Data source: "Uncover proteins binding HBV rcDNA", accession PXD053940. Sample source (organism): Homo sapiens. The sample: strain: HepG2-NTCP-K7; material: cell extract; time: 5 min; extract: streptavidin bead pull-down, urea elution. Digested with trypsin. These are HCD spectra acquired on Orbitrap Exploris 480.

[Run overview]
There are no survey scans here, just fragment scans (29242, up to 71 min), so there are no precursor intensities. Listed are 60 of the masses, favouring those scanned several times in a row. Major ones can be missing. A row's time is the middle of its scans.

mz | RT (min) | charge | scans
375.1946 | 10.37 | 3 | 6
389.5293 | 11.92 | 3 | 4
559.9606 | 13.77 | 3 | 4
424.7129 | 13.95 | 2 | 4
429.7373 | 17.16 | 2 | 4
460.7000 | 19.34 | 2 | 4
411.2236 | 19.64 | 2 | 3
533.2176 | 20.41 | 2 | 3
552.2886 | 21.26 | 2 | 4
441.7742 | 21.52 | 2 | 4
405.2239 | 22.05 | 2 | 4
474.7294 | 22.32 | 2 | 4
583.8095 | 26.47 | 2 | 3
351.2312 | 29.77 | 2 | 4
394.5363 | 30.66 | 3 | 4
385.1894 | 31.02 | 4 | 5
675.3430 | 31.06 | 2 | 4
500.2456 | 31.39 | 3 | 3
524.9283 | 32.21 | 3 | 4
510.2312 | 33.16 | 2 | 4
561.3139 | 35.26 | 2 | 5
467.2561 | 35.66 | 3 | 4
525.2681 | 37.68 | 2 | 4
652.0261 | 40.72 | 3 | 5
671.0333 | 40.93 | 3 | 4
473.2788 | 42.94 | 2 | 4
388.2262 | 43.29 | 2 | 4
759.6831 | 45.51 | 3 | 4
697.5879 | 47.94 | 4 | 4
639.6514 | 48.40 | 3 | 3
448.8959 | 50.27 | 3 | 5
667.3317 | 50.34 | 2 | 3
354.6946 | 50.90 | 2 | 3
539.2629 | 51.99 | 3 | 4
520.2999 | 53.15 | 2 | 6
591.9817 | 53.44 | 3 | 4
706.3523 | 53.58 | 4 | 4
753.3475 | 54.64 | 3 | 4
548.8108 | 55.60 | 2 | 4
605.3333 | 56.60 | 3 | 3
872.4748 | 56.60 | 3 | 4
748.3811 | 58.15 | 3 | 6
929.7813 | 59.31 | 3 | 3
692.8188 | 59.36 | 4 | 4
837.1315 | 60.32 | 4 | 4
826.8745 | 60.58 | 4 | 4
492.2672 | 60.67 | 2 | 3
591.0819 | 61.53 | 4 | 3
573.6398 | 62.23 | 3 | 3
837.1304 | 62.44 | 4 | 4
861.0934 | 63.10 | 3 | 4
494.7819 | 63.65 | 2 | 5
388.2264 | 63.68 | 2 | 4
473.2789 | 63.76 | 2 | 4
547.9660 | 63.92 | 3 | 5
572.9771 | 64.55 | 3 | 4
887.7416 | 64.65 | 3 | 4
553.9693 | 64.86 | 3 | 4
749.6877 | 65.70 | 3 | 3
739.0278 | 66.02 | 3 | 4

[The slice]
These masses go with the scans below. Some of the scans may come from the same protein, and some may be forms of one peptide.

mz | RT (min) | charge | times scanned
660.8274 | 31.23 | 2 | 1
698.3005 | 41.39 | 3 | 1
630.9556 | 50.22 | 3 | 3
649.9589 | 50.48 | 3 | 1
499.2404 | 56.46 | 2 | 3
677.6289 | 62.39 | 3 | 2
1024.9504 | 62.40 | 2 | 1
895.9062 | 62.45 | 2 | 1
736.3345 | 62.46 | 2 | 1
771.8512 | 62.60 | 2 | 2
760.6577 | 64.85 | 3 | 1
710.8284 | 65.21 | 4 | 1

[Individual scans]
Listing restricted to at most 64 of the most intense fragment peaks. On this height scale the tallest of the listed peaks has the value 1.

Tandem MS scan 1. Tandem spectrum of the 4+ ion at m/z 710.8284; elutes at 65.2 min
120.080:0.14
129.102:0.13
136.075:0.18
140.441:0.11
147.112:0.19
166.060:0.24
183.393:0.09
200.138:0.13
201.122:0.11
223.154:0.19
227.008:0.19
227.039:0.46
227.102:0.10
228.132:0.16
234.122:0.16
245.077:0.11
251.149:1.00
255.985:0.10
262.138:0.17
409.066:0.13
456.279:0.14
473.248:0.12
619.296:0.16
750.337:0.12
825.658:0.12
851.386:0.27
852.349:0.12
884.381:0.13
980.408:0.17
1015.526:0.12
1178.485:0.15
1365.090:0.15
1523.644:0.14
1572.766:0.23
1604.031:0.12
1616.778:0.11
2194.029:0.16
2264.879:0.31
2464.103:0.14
Call: LHPEEYDYMKDIVVQETMEDIDK (probable, 90%)
Source protein: Calumenin (CALU, O43852)
Peak labels: 147.112 -> y1, 262.138 -> y2, 619.296 -> y5, 750.337 -> y6, 851.386 -> y7, 980.408 -> y8, 251.149 -> b2, 884.381 -> b7, 1178.485 -> b9, 129.102 -> y1-H2O, 223.154 -> a2, 136.075 -> immonium Y

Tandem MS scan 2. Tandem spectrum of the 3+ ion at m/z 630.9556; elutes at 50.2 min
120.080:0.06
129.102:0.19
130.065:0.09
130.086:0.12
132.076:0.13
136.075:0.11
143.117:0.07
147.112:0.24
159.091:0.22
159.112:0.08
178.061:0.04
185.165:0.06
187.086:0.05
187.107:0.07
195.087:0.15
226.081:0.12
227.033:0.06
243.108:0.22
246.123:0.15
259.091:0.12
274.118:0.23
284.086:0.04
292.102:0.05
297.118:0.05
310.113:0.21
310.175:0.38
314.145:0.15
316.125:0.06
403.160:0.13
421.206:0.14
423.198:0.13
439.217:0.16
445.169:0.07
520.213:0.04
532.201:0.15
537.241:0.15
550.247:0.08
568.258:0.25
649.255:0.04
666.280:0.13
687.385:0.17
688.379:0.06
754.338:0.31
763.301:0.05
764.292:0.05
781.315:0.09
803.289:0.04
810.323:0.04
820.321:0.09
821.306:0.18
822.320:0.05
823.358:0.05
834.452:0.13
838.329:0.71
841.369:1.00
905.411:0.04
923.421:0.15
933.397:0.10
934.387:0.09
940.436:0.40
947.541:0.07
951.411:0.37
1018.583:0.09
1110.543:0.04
Call: GHDLNEDGLVSWEEYK (confident, 99%)
Source protein: Calumenin (CALU, O43852)
Peak labels: 147.112 -> y1, 310.175 -> y2, 439.217 -> y3, 568.258 -> y4, 754.338 -> y5, 841.369 -> y6, 940.436 -> y7, 1110.543 -> y9, 195.087 -> b2, 310.113 -> b3, 423.198 -> b4, 537.241 -> b5, 666.280 -> b6, 781.315 -> b7, 838.329 -> b8, 951.411 -> b9, 129.102 -> y1-H2O, 130.086 -> y1-NH3, 421.206 -> y3-H2O, 550.247 -> y4-H2O, 823.358 -> y6-H2O, 292.102 -> b3-H2O, 520.213 -> b5-NH3, 649.255 -> b6-NH3, 763.301 -> b7-H2O, 820.321 -> b8-H2O, 821.306 -> b8-NH3, 933.397 -> b9-H2O, 934.387 -> b9-NH3, 923.421 -> a9, 159.112 -> internal-VS-CO, 187.107 -> internal-VS, 246.123 -> internal-SW-CO, 259.091 -> internal-EE, 274.118 -> internal-SW, 316.125 -> internal-WE, 403.160 -> internal-SWE, 445.169 -> internal-WEE, 532.201 -> internal-SWEE, 136.075 -> immonium Y, 159.091 -> immonium W

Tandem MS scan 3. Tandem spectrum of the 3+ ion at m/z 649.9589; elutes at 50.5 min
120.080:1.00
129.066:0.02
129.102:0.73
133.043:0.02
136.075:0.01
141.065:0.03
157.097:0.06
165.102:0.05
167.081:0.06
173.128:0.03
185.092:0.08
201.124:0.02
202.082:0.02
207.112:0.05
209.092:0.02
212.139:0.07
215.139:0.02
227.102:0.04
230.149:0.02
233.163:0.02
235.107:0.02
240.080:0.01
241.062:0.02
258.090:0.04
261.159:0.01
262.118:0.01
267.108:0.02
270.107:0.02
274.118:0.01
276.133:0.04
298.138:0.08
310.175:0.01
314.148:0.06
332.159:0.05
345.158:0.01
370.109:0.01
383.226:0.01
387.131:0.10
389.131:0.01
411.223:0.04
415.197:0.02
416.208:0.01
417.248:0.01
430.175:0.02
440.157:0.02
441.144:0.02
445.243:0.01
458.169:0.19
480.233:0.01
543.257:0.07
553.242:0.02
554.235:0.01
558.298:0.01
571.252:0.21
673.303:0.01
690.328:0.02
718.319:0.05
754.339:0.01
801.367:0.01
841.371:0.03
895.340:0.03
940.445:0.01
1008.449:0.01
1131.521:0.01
Call: (cam)-GHDLNEDGLVSWEEYK (unlikely, 30%); other (likely, 70%)
Source protein: Calumenin (CALU, O43852), if the peptide is right
Peak labels: 310.175 -> y2, 754.339 -> y5, 841.371 -> y6, 940.445 -> y7, 895.340 -> b8, 1008.449 -> b9, 129.102 -> y1-H2O, 136.075 -> immonium Y

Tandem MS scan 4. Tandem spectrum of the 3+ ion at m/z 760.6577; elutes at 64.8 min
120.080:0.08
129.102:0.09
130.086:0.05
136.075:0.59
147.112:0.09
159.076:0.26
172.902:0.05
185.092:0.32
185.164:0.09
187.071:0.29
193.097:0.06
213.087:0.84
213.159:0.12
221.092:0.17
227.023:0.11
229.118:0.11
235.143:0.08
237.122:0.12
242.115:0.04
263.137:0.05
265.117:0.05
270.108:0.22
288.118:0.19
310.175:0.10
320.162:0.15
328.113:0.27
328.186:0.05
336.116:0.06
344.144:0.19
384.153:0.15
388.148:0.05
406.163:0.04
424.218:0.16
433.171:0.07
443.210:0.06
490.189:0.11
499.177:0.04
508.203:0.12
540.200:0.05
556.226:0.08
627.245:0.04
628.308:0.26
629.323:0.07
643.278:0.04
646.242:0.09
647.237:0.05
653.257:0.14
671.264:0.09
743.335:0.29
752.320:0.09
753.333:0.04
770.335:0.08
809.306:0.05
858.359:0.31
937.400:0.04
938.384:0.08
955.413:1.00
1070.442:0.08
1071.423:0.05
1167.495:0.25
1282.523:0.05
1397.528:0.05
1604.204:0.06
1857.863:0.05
Call: N(deam)ATYGYVLDDPDPDDGFNYK (confident, 99%)
Source protein: Calumenin (CALU, O43852)
Peak labels: 147.112 -> y1, 310.175 -> y2, 424.218 -> y3, 628.308 -> y5, 743.335 -> y6, 858.359 -> y7, 955.413 -> y8, 1070.442 -> y9, 1167.495 -> y10, 1282.523 -> y11, 187.071 -> b2, 288.118 -> b3, 508.203 -> b5, 671.264 -> b6, 770.335 -> b7, 129.102 -> y1-H2O, 130.086 -> y1-NH3, 937.400 -> y8-H2O, 938.384 -> y8-NH3, 270.108 -> b3-H2O, 433.171 -> b4-H2O, 490.189 -> b5-H2O, 653.257 -> b6-H2O, 752.320 -> b7-H2O, 159.076 -> a2, 185.092 -> internal-DP-CO, 185.164 -> internal-VL-CO, 193.097 -> internal-YG-CO, 213.087 -> internal-DP, 213.159 -> internal-VL, 221.092 -> internal-YG, 229.118 -> internal-LD, 235.143 -> internal-YV-CO, 237.122 -> internal-TY-CO, 263.137 -> internal-YV, 265.117 -> internal-TY, 320.162 -> internal-GYV, 328.113 -> internal-DDP, 328.186 -> internal-VLD, 344.144 -> internal-LDD, 384.153 -> internal-YGY, 443.210 -> internal-VLDD, 646.242 -> internal-PDDGFN, 120.080 -> immonium F, 136.075 -> immonium Y

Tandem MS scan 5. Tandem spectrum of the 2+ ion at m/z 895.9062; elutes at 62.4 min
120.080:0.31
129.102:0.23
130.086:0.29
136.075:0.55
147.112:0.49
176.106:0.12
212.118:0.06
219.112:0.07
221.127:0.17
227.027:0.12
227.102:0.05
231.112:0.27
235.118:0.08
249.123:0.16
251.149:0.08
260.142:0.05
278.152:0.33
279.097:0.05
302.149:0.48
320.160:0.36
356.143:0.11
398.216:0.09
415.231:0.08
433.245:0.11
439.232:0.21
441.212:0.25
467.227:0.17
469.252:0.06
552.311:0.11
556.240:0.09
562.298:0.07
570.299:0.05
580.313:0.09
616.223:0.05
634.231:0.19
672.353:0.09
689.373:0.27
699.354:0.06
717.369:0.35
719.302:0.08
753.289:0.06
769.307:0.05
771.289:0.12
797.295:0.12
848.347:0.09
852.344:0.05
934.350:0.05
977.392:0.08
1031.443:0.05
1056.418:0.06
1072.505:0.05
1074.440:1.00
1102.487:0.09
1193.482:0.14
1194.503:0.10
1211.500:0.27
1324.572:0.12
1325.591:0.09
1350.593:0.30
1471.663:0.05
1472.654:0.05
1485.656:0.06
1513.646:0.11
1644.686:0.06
Call: FTAFLHPEEYDYMK (confident, 99%)
Source protein: Calumenin (CALU, O43852)
Peak labels: 147.112 -> y1, 278.152 -> y2, 441.212 -> y3, 556.240 -> y4, 719.302 -> y5, 848.347 -> y6, 977.392 -> y7, 1074.440 -> y8, 1211.500 -> y9, 1324.572 -> y10, 1471.663 -> y11, 249.123 -> b2, 320.160 -> b3, 467.227 -> b4, 580.313 -> b5, 717.369 -> b6, 1072.505 -> b9, 1350.593 -> b11, 1513.646 -> b12, 1644.686 -> b13, 129.102 -> y1-H2O, 130.086 -> y1-NH3, 260.142 -> y2-H2O, 1193.482 -> y9-H2O, 231.112 -> b2-H2O, 302.149 -> b3-H2O, 562.298 -> b5-H2O, 699.354 -> b6-H2O, 221.127 -> a2, 439.232 -> a4, 689.373 -> a6, 1485.656 -> a12, 219.112 -> internal-AF, 227.102 -> internal-PE, 235.118 -> internal-HP, 251.149 -> internal-LH, 279.097 -> internal-YD, 356.143 -> internal-PEE, 398.216 -> internal-FLH, 433.245 -> internal-TAFL, 469.252 -> internal-AFLH, 634.231 -> internal-PEEYD, 797.295 -> internal-PEEYDY, 120.080 -> immonium F, 136.075 -> immonium Y, 1472.654 -> y11 isotope

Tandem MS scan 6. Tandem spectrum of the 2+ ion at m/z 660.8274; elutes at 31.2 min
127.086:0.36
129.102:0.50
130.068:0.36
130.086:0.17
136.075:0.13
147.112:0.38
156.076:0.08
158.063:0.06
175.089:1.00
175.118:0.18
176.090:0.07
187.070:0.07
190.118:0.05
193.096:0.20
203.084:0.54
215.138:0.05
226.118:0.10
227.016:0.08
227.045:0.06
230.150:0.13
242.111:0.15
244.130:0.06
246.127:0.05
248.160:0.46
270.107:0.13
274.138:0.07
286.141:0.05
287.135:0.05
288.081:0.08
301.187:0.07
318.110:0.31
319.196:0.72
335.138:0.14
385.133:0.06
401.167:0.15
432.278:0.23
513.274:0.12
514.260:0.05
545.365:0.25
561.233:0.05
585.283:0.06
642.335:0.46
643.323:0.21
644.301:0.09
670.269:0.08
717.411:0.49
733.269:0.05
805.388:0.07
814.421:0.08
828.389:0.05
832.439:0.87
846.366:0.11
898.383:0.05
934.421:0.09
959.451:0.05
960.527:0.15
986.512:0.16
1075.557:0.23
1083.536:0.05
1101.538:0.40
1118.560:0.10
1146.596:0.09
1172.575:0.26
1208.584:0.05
Call: MADK(carb)DGDLIATK (likely, 80%); (carb)-MADKDGDLIATK (unlikely, 10%)
Source protein: Calumenin (CALU, O43852)
Peak labels for the leading candidate: 147.112 -> y1, 248.160 -> y2, 319.196 -> y3, 432.278 -> y4, 545.365 -> y5, 717.411 -> y7, 832.439 -> y8, 1118.560 -> y10, 203.084 -> b2, 318.110 -> b3, 129.102 -> y1-H2O, 130.086 -> y1-NH3, 230.150 -> y2-H2O, 301.187 -> y3-H2O, 814.421 -> y8-H2O, 986.512 -> y9-NH3, 1101.538 -> y10-NH3, 1172.575 -> y11-NH3, 175.089 -> a2, 187.070 -> internal-AD, 286.141 -> internal-GDL, 287.135 -> internal-DK(carb), 288.081 -> internal-DGD, 401.167 -> internal-DGDL

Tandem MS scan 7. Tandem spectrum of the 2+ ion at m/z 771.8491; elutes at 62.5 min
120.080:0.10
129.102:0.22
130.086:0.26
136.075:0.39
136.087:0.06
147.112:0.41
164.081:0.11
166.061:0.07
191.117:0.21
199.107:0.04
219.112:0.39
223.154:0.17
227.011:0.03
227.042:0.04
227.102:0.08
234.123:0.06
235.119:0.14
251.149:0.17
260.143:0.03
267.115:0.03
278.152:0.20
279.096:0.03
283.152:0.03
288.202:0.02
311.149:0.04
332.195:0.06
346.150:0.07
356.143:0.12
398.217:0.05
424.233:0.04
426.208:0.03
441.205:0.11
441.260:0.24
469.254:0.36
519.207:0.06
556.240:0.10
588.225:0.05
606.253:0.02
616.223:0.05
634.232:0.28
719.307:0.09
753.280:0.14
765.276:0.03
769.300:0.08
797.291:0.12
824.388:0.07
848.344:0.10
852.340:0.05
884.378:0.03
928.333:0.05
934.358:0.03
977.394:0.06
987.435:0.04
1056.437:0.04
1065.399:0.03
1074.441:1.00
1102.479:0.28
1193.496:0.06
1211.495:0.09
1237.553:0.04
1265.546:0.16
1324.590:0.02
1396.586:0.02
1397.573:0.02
Compared with scan 5, this peptide measures about 248.11 Da lighter. Recurring here: that scan's y2, y4, y5, y6, y7, y8, y9 and y10. Shifted by that mass: that scan's b4 to 219.112 (b2 here), b5 to 332.195 (b3 here), b6 to 469.254 (b4 here), b9 to 824.388 (b7 here), b11 to 1102.479 (b9 here).
Call: AFLHPEEYDYMK (confident, 99%)
Source protein: Calumenin (CALU, O43852)
Peak labels: 147.112 -> y1, 278.152 -> y2, 556.240 -> y4, 719.307 -> y5, 848.344 -> y6, 977.394 -> y7, 1074.441 -> y8, 1211.495 -> y9, 606.253 -> y9²⁺, 1324.590 -> y10, 219.112 -> b2, 332.195 -> b3, 469.254 -> b4, 824.388 -> b7, 1102.479 -> b9, 1265.546 -> b10, 1396.586 -> b11, 129.102 -> y1-H2O, 130.086 -> y1-NH3, 260.143 -> y2-H2O, 1056.437 -> y8-H2O, 1193.496 -> y9-H2O, 191.117 -> a2, 441.260 -> a4, 1237.553 -> a10, 199.107 -> internal-PE-CO, 223.154 -> internal-LH-CO, 227.102 -> internal-PE, 235.119 -> internal-HP, 251.149 -> internal-LH, 279.096 -> internal-YD, 356.143 -> internal-PEE, 398.217 -> internal-FLH, 519.207 -> internal-PEEY, 634.232 -> internal-PEEYD, 797.291 -> internal-PEEYDY, 120.080 -> immonium F, 136.075 -> immonium Y

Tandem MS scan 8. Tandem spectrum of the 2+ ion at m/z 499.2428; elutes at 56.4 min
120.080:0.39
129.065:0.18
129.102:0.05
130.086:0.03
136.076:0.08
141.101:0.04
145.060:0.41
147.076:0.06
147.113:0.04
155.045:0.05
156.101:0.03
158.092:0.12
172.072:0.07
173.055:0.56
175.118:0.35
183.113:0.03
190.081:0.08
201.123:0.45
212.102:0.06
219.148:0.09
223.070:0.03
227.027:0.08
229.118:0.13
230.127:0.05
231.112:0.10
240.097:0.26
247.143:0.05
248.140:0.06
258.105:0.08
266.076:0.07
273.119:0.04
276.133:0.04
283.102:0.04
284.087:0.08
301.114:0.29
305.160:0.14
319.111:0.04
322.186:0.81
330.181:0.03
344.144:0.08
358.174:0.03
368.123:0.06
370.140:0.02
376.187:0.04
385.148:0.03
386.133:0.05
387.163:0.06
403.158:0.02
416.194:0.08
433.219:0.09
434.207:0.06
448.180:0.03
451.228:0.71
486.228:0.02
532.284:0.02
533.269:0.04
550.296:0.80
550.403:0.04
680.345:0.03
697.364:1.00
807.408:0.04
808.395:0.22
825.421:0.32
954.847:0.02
Call: (carb)-EQFVEFR (probable, 90%)
Source protein: Calumenin (CALU, O43852)
Peak labels: 175.118 -> y1, 322.186 -> y2, 451.228 -> y3, 550.296 -> y4, 697.364 -> y5, 825.421 -> y6, 173.055 -> b1, 301.114 -> b2, 448.180 -> b3, 158.092 -> y1-NH3, 305.160 -> y2-NH3, 433.219 -> y3-H2O, 532.284 -> y4-H2O, 533.269 -> y4-NH3, 807.408 -> y6-H2O, 808.395 -> y6-NH3, 283.102 -> b2-H2O, 284.087 -> b2-NH3, 145.060 -> a1, 273.119 -> a2, 201.123 -> internal-VE-CO, 219.148 -> internal-FV-CO, 229.118 -> internal-VE, 247.143 -> internal-FV, 248.140 -> internal-QF-CO, 276.133 -> internal-QF, 358.174 -> internal-FVE-H2O, 376.187 -> internal-FVE, 120.080 -> immonium F

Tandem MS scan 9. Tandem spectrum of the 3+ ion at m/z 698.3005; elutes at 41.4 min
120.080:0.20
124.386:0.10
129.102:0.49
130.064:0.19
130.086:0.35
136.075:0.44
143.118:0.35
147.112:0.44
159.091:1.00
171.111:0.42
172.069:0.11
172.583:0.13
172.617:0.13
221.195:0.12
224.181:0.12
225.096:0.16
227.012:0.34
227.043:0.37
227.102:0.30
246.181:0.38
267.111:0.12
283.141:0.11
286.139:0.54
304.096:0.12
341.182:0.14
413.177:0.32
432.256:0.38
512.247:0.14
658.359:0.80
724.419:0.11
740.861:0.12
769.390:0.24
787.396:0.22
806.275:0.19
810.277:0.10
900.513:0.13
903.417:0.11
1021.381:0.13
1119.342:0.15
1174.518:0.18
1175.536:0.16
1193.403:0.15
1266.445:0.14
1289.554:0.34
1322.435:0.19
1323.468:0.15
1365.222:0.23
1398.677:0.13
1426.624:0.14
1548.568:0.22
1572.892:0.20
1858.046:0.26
Call: IGDMYSHDGNTDEPEWVK (confident, 99%)
Source protein: Calumenin (CALU, O43852)
Peak labels: 147.112 -> y1, 246.181 -> y2, 432.256 -> y3, 658.359 -> y5, 787.396 -> y6, 1174.518 -> y10, 1289.554 -> y11, 1426.624 -> y12, 171.111 -> b2, 286.139 -> b3, 129.102 -> y1-H2O, 130.086 -> y1-NH3, 769.390 -> y6-H2O, 143.118 -> a2, 172.069 -> internal-GN, 225.096 -> internal-SH, 227.102 -> internal-EP, 304.096 -> internal-GDM, 413.177 -> internal-PEW, 512.247 -> internal-PEWV, 136.075 -> immonium Y, 159.091 -> immonium W

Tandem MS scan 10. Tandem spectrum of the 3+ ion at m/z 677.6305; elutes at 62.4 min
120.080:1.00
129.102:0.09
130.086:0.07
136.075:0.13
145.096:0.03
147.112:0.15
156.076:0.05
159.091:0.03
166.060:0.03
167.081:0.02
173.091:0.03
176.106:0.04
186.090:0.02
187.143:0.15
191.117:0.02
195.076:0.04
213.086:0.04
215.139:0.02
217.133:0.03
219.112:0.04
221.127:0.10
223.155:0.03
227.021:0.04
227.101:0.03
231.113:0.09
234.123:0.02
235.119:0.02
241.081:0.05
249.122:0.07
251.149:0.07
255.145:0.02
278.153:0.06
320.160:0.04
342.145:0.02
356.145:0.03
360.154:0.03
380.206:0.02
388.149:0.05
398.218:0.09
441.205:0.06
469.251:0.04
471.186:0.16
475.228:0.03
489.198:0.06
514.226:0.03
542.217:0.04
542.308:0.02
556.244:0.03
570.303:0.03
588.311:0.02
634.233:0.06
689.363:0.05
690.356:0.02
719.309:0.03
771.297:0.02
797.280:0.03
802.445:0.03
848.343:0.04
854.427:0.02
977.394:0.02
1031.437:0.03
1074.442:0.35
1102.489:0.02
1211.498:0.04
Call: EEFT(-h2o)AFLHPEEYDYMK (possible, 45%); EE(-h2o)FTAFLHPEEYDYMK (unlikely, 20%); E(-h2o)EFTAFLHPEEYDYMK (unlikely, 20%)
Source protein: Calumenin (CALU, O43852)
Peak labels for the leading candidate: 147.112 -> y1, 278.153 -> y2, 556.244 -> y4, 719.309 -> y5, 360.154 -> y5²⁺, 848.343 -> y6, 977.394 -> y7, 1074.442 -> y8, 1211.498 -> y9, 489.198 -> b4, 129.102 -> y1-H2O, 130.086 -> y1-NH3, 241.081 -> b2-H2O, 388.149 -> b3-H2O, 471.186 -> b4-H2O, 542.217 -> b5-H2O, 191.117 -> internal-AF-CO, 219.112 -> internal-AF, 223.155 -> internal-LH-CO, 227.101 -> internal-PE, 231.113 -> internal-FT(-h2o), 235.119 -> internal-HP, 251.149 -> internal-LH, 356.145 -> internal-PEE, 398.218 -> internal-FLH, 634.233 -> internal-PEEYD, 120.080 -> immonium F, 136.075 -> immonium Y

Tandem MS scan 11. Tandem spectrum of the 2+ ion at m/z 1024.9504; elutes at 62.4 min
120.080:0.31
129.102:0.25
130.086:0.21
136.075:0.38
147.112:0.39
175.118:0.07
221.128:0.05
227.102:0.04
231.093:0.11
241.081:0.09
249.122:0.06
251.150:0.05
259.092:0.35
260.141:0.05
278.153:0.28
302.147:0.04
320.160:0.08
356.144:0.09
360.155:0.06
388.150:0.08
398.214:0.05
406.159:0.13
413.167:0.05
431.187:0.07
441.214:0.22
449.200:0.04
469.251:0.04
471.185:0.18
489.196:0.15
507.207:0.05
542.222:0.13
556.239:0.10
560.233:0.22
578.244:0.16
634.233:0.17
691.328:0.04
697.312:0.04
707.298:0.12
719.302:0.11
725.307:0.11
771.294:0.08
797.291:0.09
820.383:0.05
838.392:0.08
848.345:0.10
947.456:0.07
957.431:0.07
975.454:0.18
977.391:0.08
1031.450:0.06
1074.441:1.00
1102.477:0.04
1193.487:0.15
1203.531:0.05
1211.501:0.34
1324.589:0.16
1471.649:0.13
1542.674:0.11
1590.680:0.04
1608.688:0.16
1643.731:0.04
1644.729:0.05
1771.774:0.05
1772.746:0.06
Against scan 5, this peptide measures about 258.09 Da heavier. Recurring here: scan 5's y4, y5, y6, y7, y8, y9, y10 and y11. Moved by the same mass: scan 5's b2 to 507.207 (b4 here), b3 to 578.244 (b5 here), b4 to 725.307 (b6 here), b5 to 838.392 (b7 here), b6 to 975.454 (b8 here).
Call: EEFTAFLHPEEYDYMK (confident, 99%)
Source protein: Calumenin (CALU, O43852)
Peak labels: 147.112 -> y1, 278.153 -> y2, 441.214 -> y3, 556.239 -> y4, 719.302 -> y5, 848.345 -> y6, 977.391 -> y7, 1074.441 -> y8, 1211.501 -> y9, 1324.589 -> y10, 1471.649 -> y11, 1542.674 -> y12, 1643.731 -> y13, 259.092 -> b2, 406.159 -> b3, 507.207 -> b4, 578.244 -> b5, 725.307 -> b6, 838.392 -> b7, 975.454 -> b8, 1608.688 -> b13, 129.102 -> y1-H2O, 130.086 -> y1-NH3, 260.141 -> y2-H2O, 1193.487 -> y9-H2O, 241.081 -> b2-H2O, 388.150 -> b3-H2O, 489.196 -> b4-H2O, 560.233 -> b5-H2O, 707.298 -> b6-H2O, 820.383 -> b7-H2O, 957.431 -> b8-H2O, 1590.680 -> b13-H2O, 947.456 -> a8, 221.128 -> internal-FT-CO, 227.102 -> internal-PE, 249.122 -> internal-FT, 251.150 -> internal-LH, 302.147 -> internal-FTA-H2O, 320.160 -> internal-FTA, 356.144 -> internal-PEE, 449.200 -> internal-EFTA, 469.251 -> internal-AFLH, 634.233 -> internal-PEEYD, 797.291 -> internal-PEEYDY, 120.080 -> immonium F, 136.075 -> immonium Y, 1644.729 -> y13 isotope

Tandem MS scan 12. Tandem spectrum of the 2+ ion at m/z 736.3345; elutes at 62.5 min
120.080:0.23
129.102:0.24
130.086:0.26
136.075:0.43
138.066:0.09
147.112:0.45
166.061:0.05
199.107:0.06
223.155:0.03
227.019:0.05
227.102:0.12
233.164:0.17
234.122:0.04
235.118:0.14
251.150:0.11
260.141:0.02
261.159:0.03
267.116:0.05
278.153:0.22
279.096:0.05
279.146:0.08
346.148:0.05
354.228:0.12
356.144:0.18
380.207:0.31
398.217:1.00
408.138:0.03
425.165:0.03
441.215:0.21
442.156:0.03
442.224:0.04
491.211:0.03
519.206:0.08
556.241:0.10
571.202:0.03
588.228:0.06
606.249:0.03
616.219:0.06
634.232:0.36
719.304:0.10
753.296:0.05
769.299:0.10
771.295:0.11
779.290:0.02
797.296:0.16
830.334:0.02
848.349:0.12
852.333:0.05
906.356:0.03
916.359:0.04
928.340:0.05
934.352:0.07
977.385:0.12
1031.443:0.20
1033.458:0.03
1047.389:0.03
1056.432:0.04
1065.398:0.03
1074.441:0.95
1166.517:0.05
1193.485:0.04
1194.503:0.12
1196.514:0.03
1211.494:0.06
Compared with scan 7, this peptide measures about 71.03 Da lighter. The peaks in common include that scan's y2, y4, y5, y6, y7, y8, y9 and y9²⁺. Shifted by that mass: scan 7's b3 to 261.159 (b2 here), b4 to 398.217 (b3 here), b9 to 1031.443 (b8 here), b10 to 1194.503 (b9 here).
Call: FLHPEEYDYMK (confident, 99%)
Source protein: Calumenin (CALU, O43852)
Peak labels: 147.112 -> y1, 278.153 -> y2, 441.215 -> y3, 556.241 -> y4, 719.304 -> y5, 848.349 -> y6, 977.385 -> y7, 1074.441 -> y8, 1211.494 -> y9, 606.249 -> y9²⁺, 261.159 -> b2, 398.217 -> b3, 1031.443 -> b8, 1194.503 -> b9, 129.102 -> y1-H2O, 130.086 -> y1-NH3, 260.141 -> y2-H2O, 830.334 -> y6-H2O, 1056.432 -> y8-H2O, 1193.485 -> y9-H2O, 380.207 -> b3-H2O, 233.164 -> a2, 1166.517 -> a9, 199.107 -> internal-PE-CO, 223.155 -> internal-LH-CO, 227.102 -> internal-PE, 235.118 -> internal-HP, 251.150 -> internal-LH, 279.096 -> internal-YD, 356.144 -> internal-PEE, 408.138 -> internal-EYD, 442.156 -> internal-YDY, 519.206 -> internal-PEEY, 571.202 -> internal-EYDY, 634.232 -> internal-PEEYD, 797.296 -> internal-PEEYDY, 120.080 -> immonium F, 136.075 -> immonium Y

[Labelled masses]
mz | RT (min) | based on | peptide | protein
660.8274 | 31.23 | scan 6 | MADK(carb)DGDLIATK (site uncertain) | CALU
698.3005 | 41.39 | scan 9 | IGDMYSHDGNTDEPEWVK | CALU
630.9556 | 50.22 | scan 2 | GHDLNEDGLVSWEEYK | CALU
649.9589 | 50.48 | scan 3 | (cam)-GHDLNEDGLVSWEEYK (only a guess) | CALU, if the peptide is right
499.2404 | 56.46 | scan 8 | (carb)-EQFVEFR | CALU
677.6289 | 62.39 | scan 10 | EEFT(-h2o)AFLHPEEYDYMK (site uncertain) | CALU
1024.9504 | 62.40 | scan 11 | EEFTAFLHPEEYDYMK | CALU
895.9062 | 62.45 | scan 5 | FTAFLHPEEYDYMK | CALU
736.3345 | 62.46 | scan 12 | FLHPEEYDYMK | CALU
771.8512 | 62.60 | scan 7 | AFLHPEEYDYMK | CALU
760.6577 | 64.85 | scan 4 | N(deam)ATYGYVLDDPDPDDGFNYK | CALU
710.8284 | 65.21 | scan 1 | LHPEEYDYMKDIVVQETMEDIDK | CALU

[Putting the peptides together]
- Scans 1, 2, 4, 5, 6, 7, 8, 9, 10, 11 and 12: 10 peptides of Calumenin (CALU, O43852). These scans cover residues 115-150, 162-202, 214-231 and 235-241 of its 315 residues. Scan 3 may belong here too.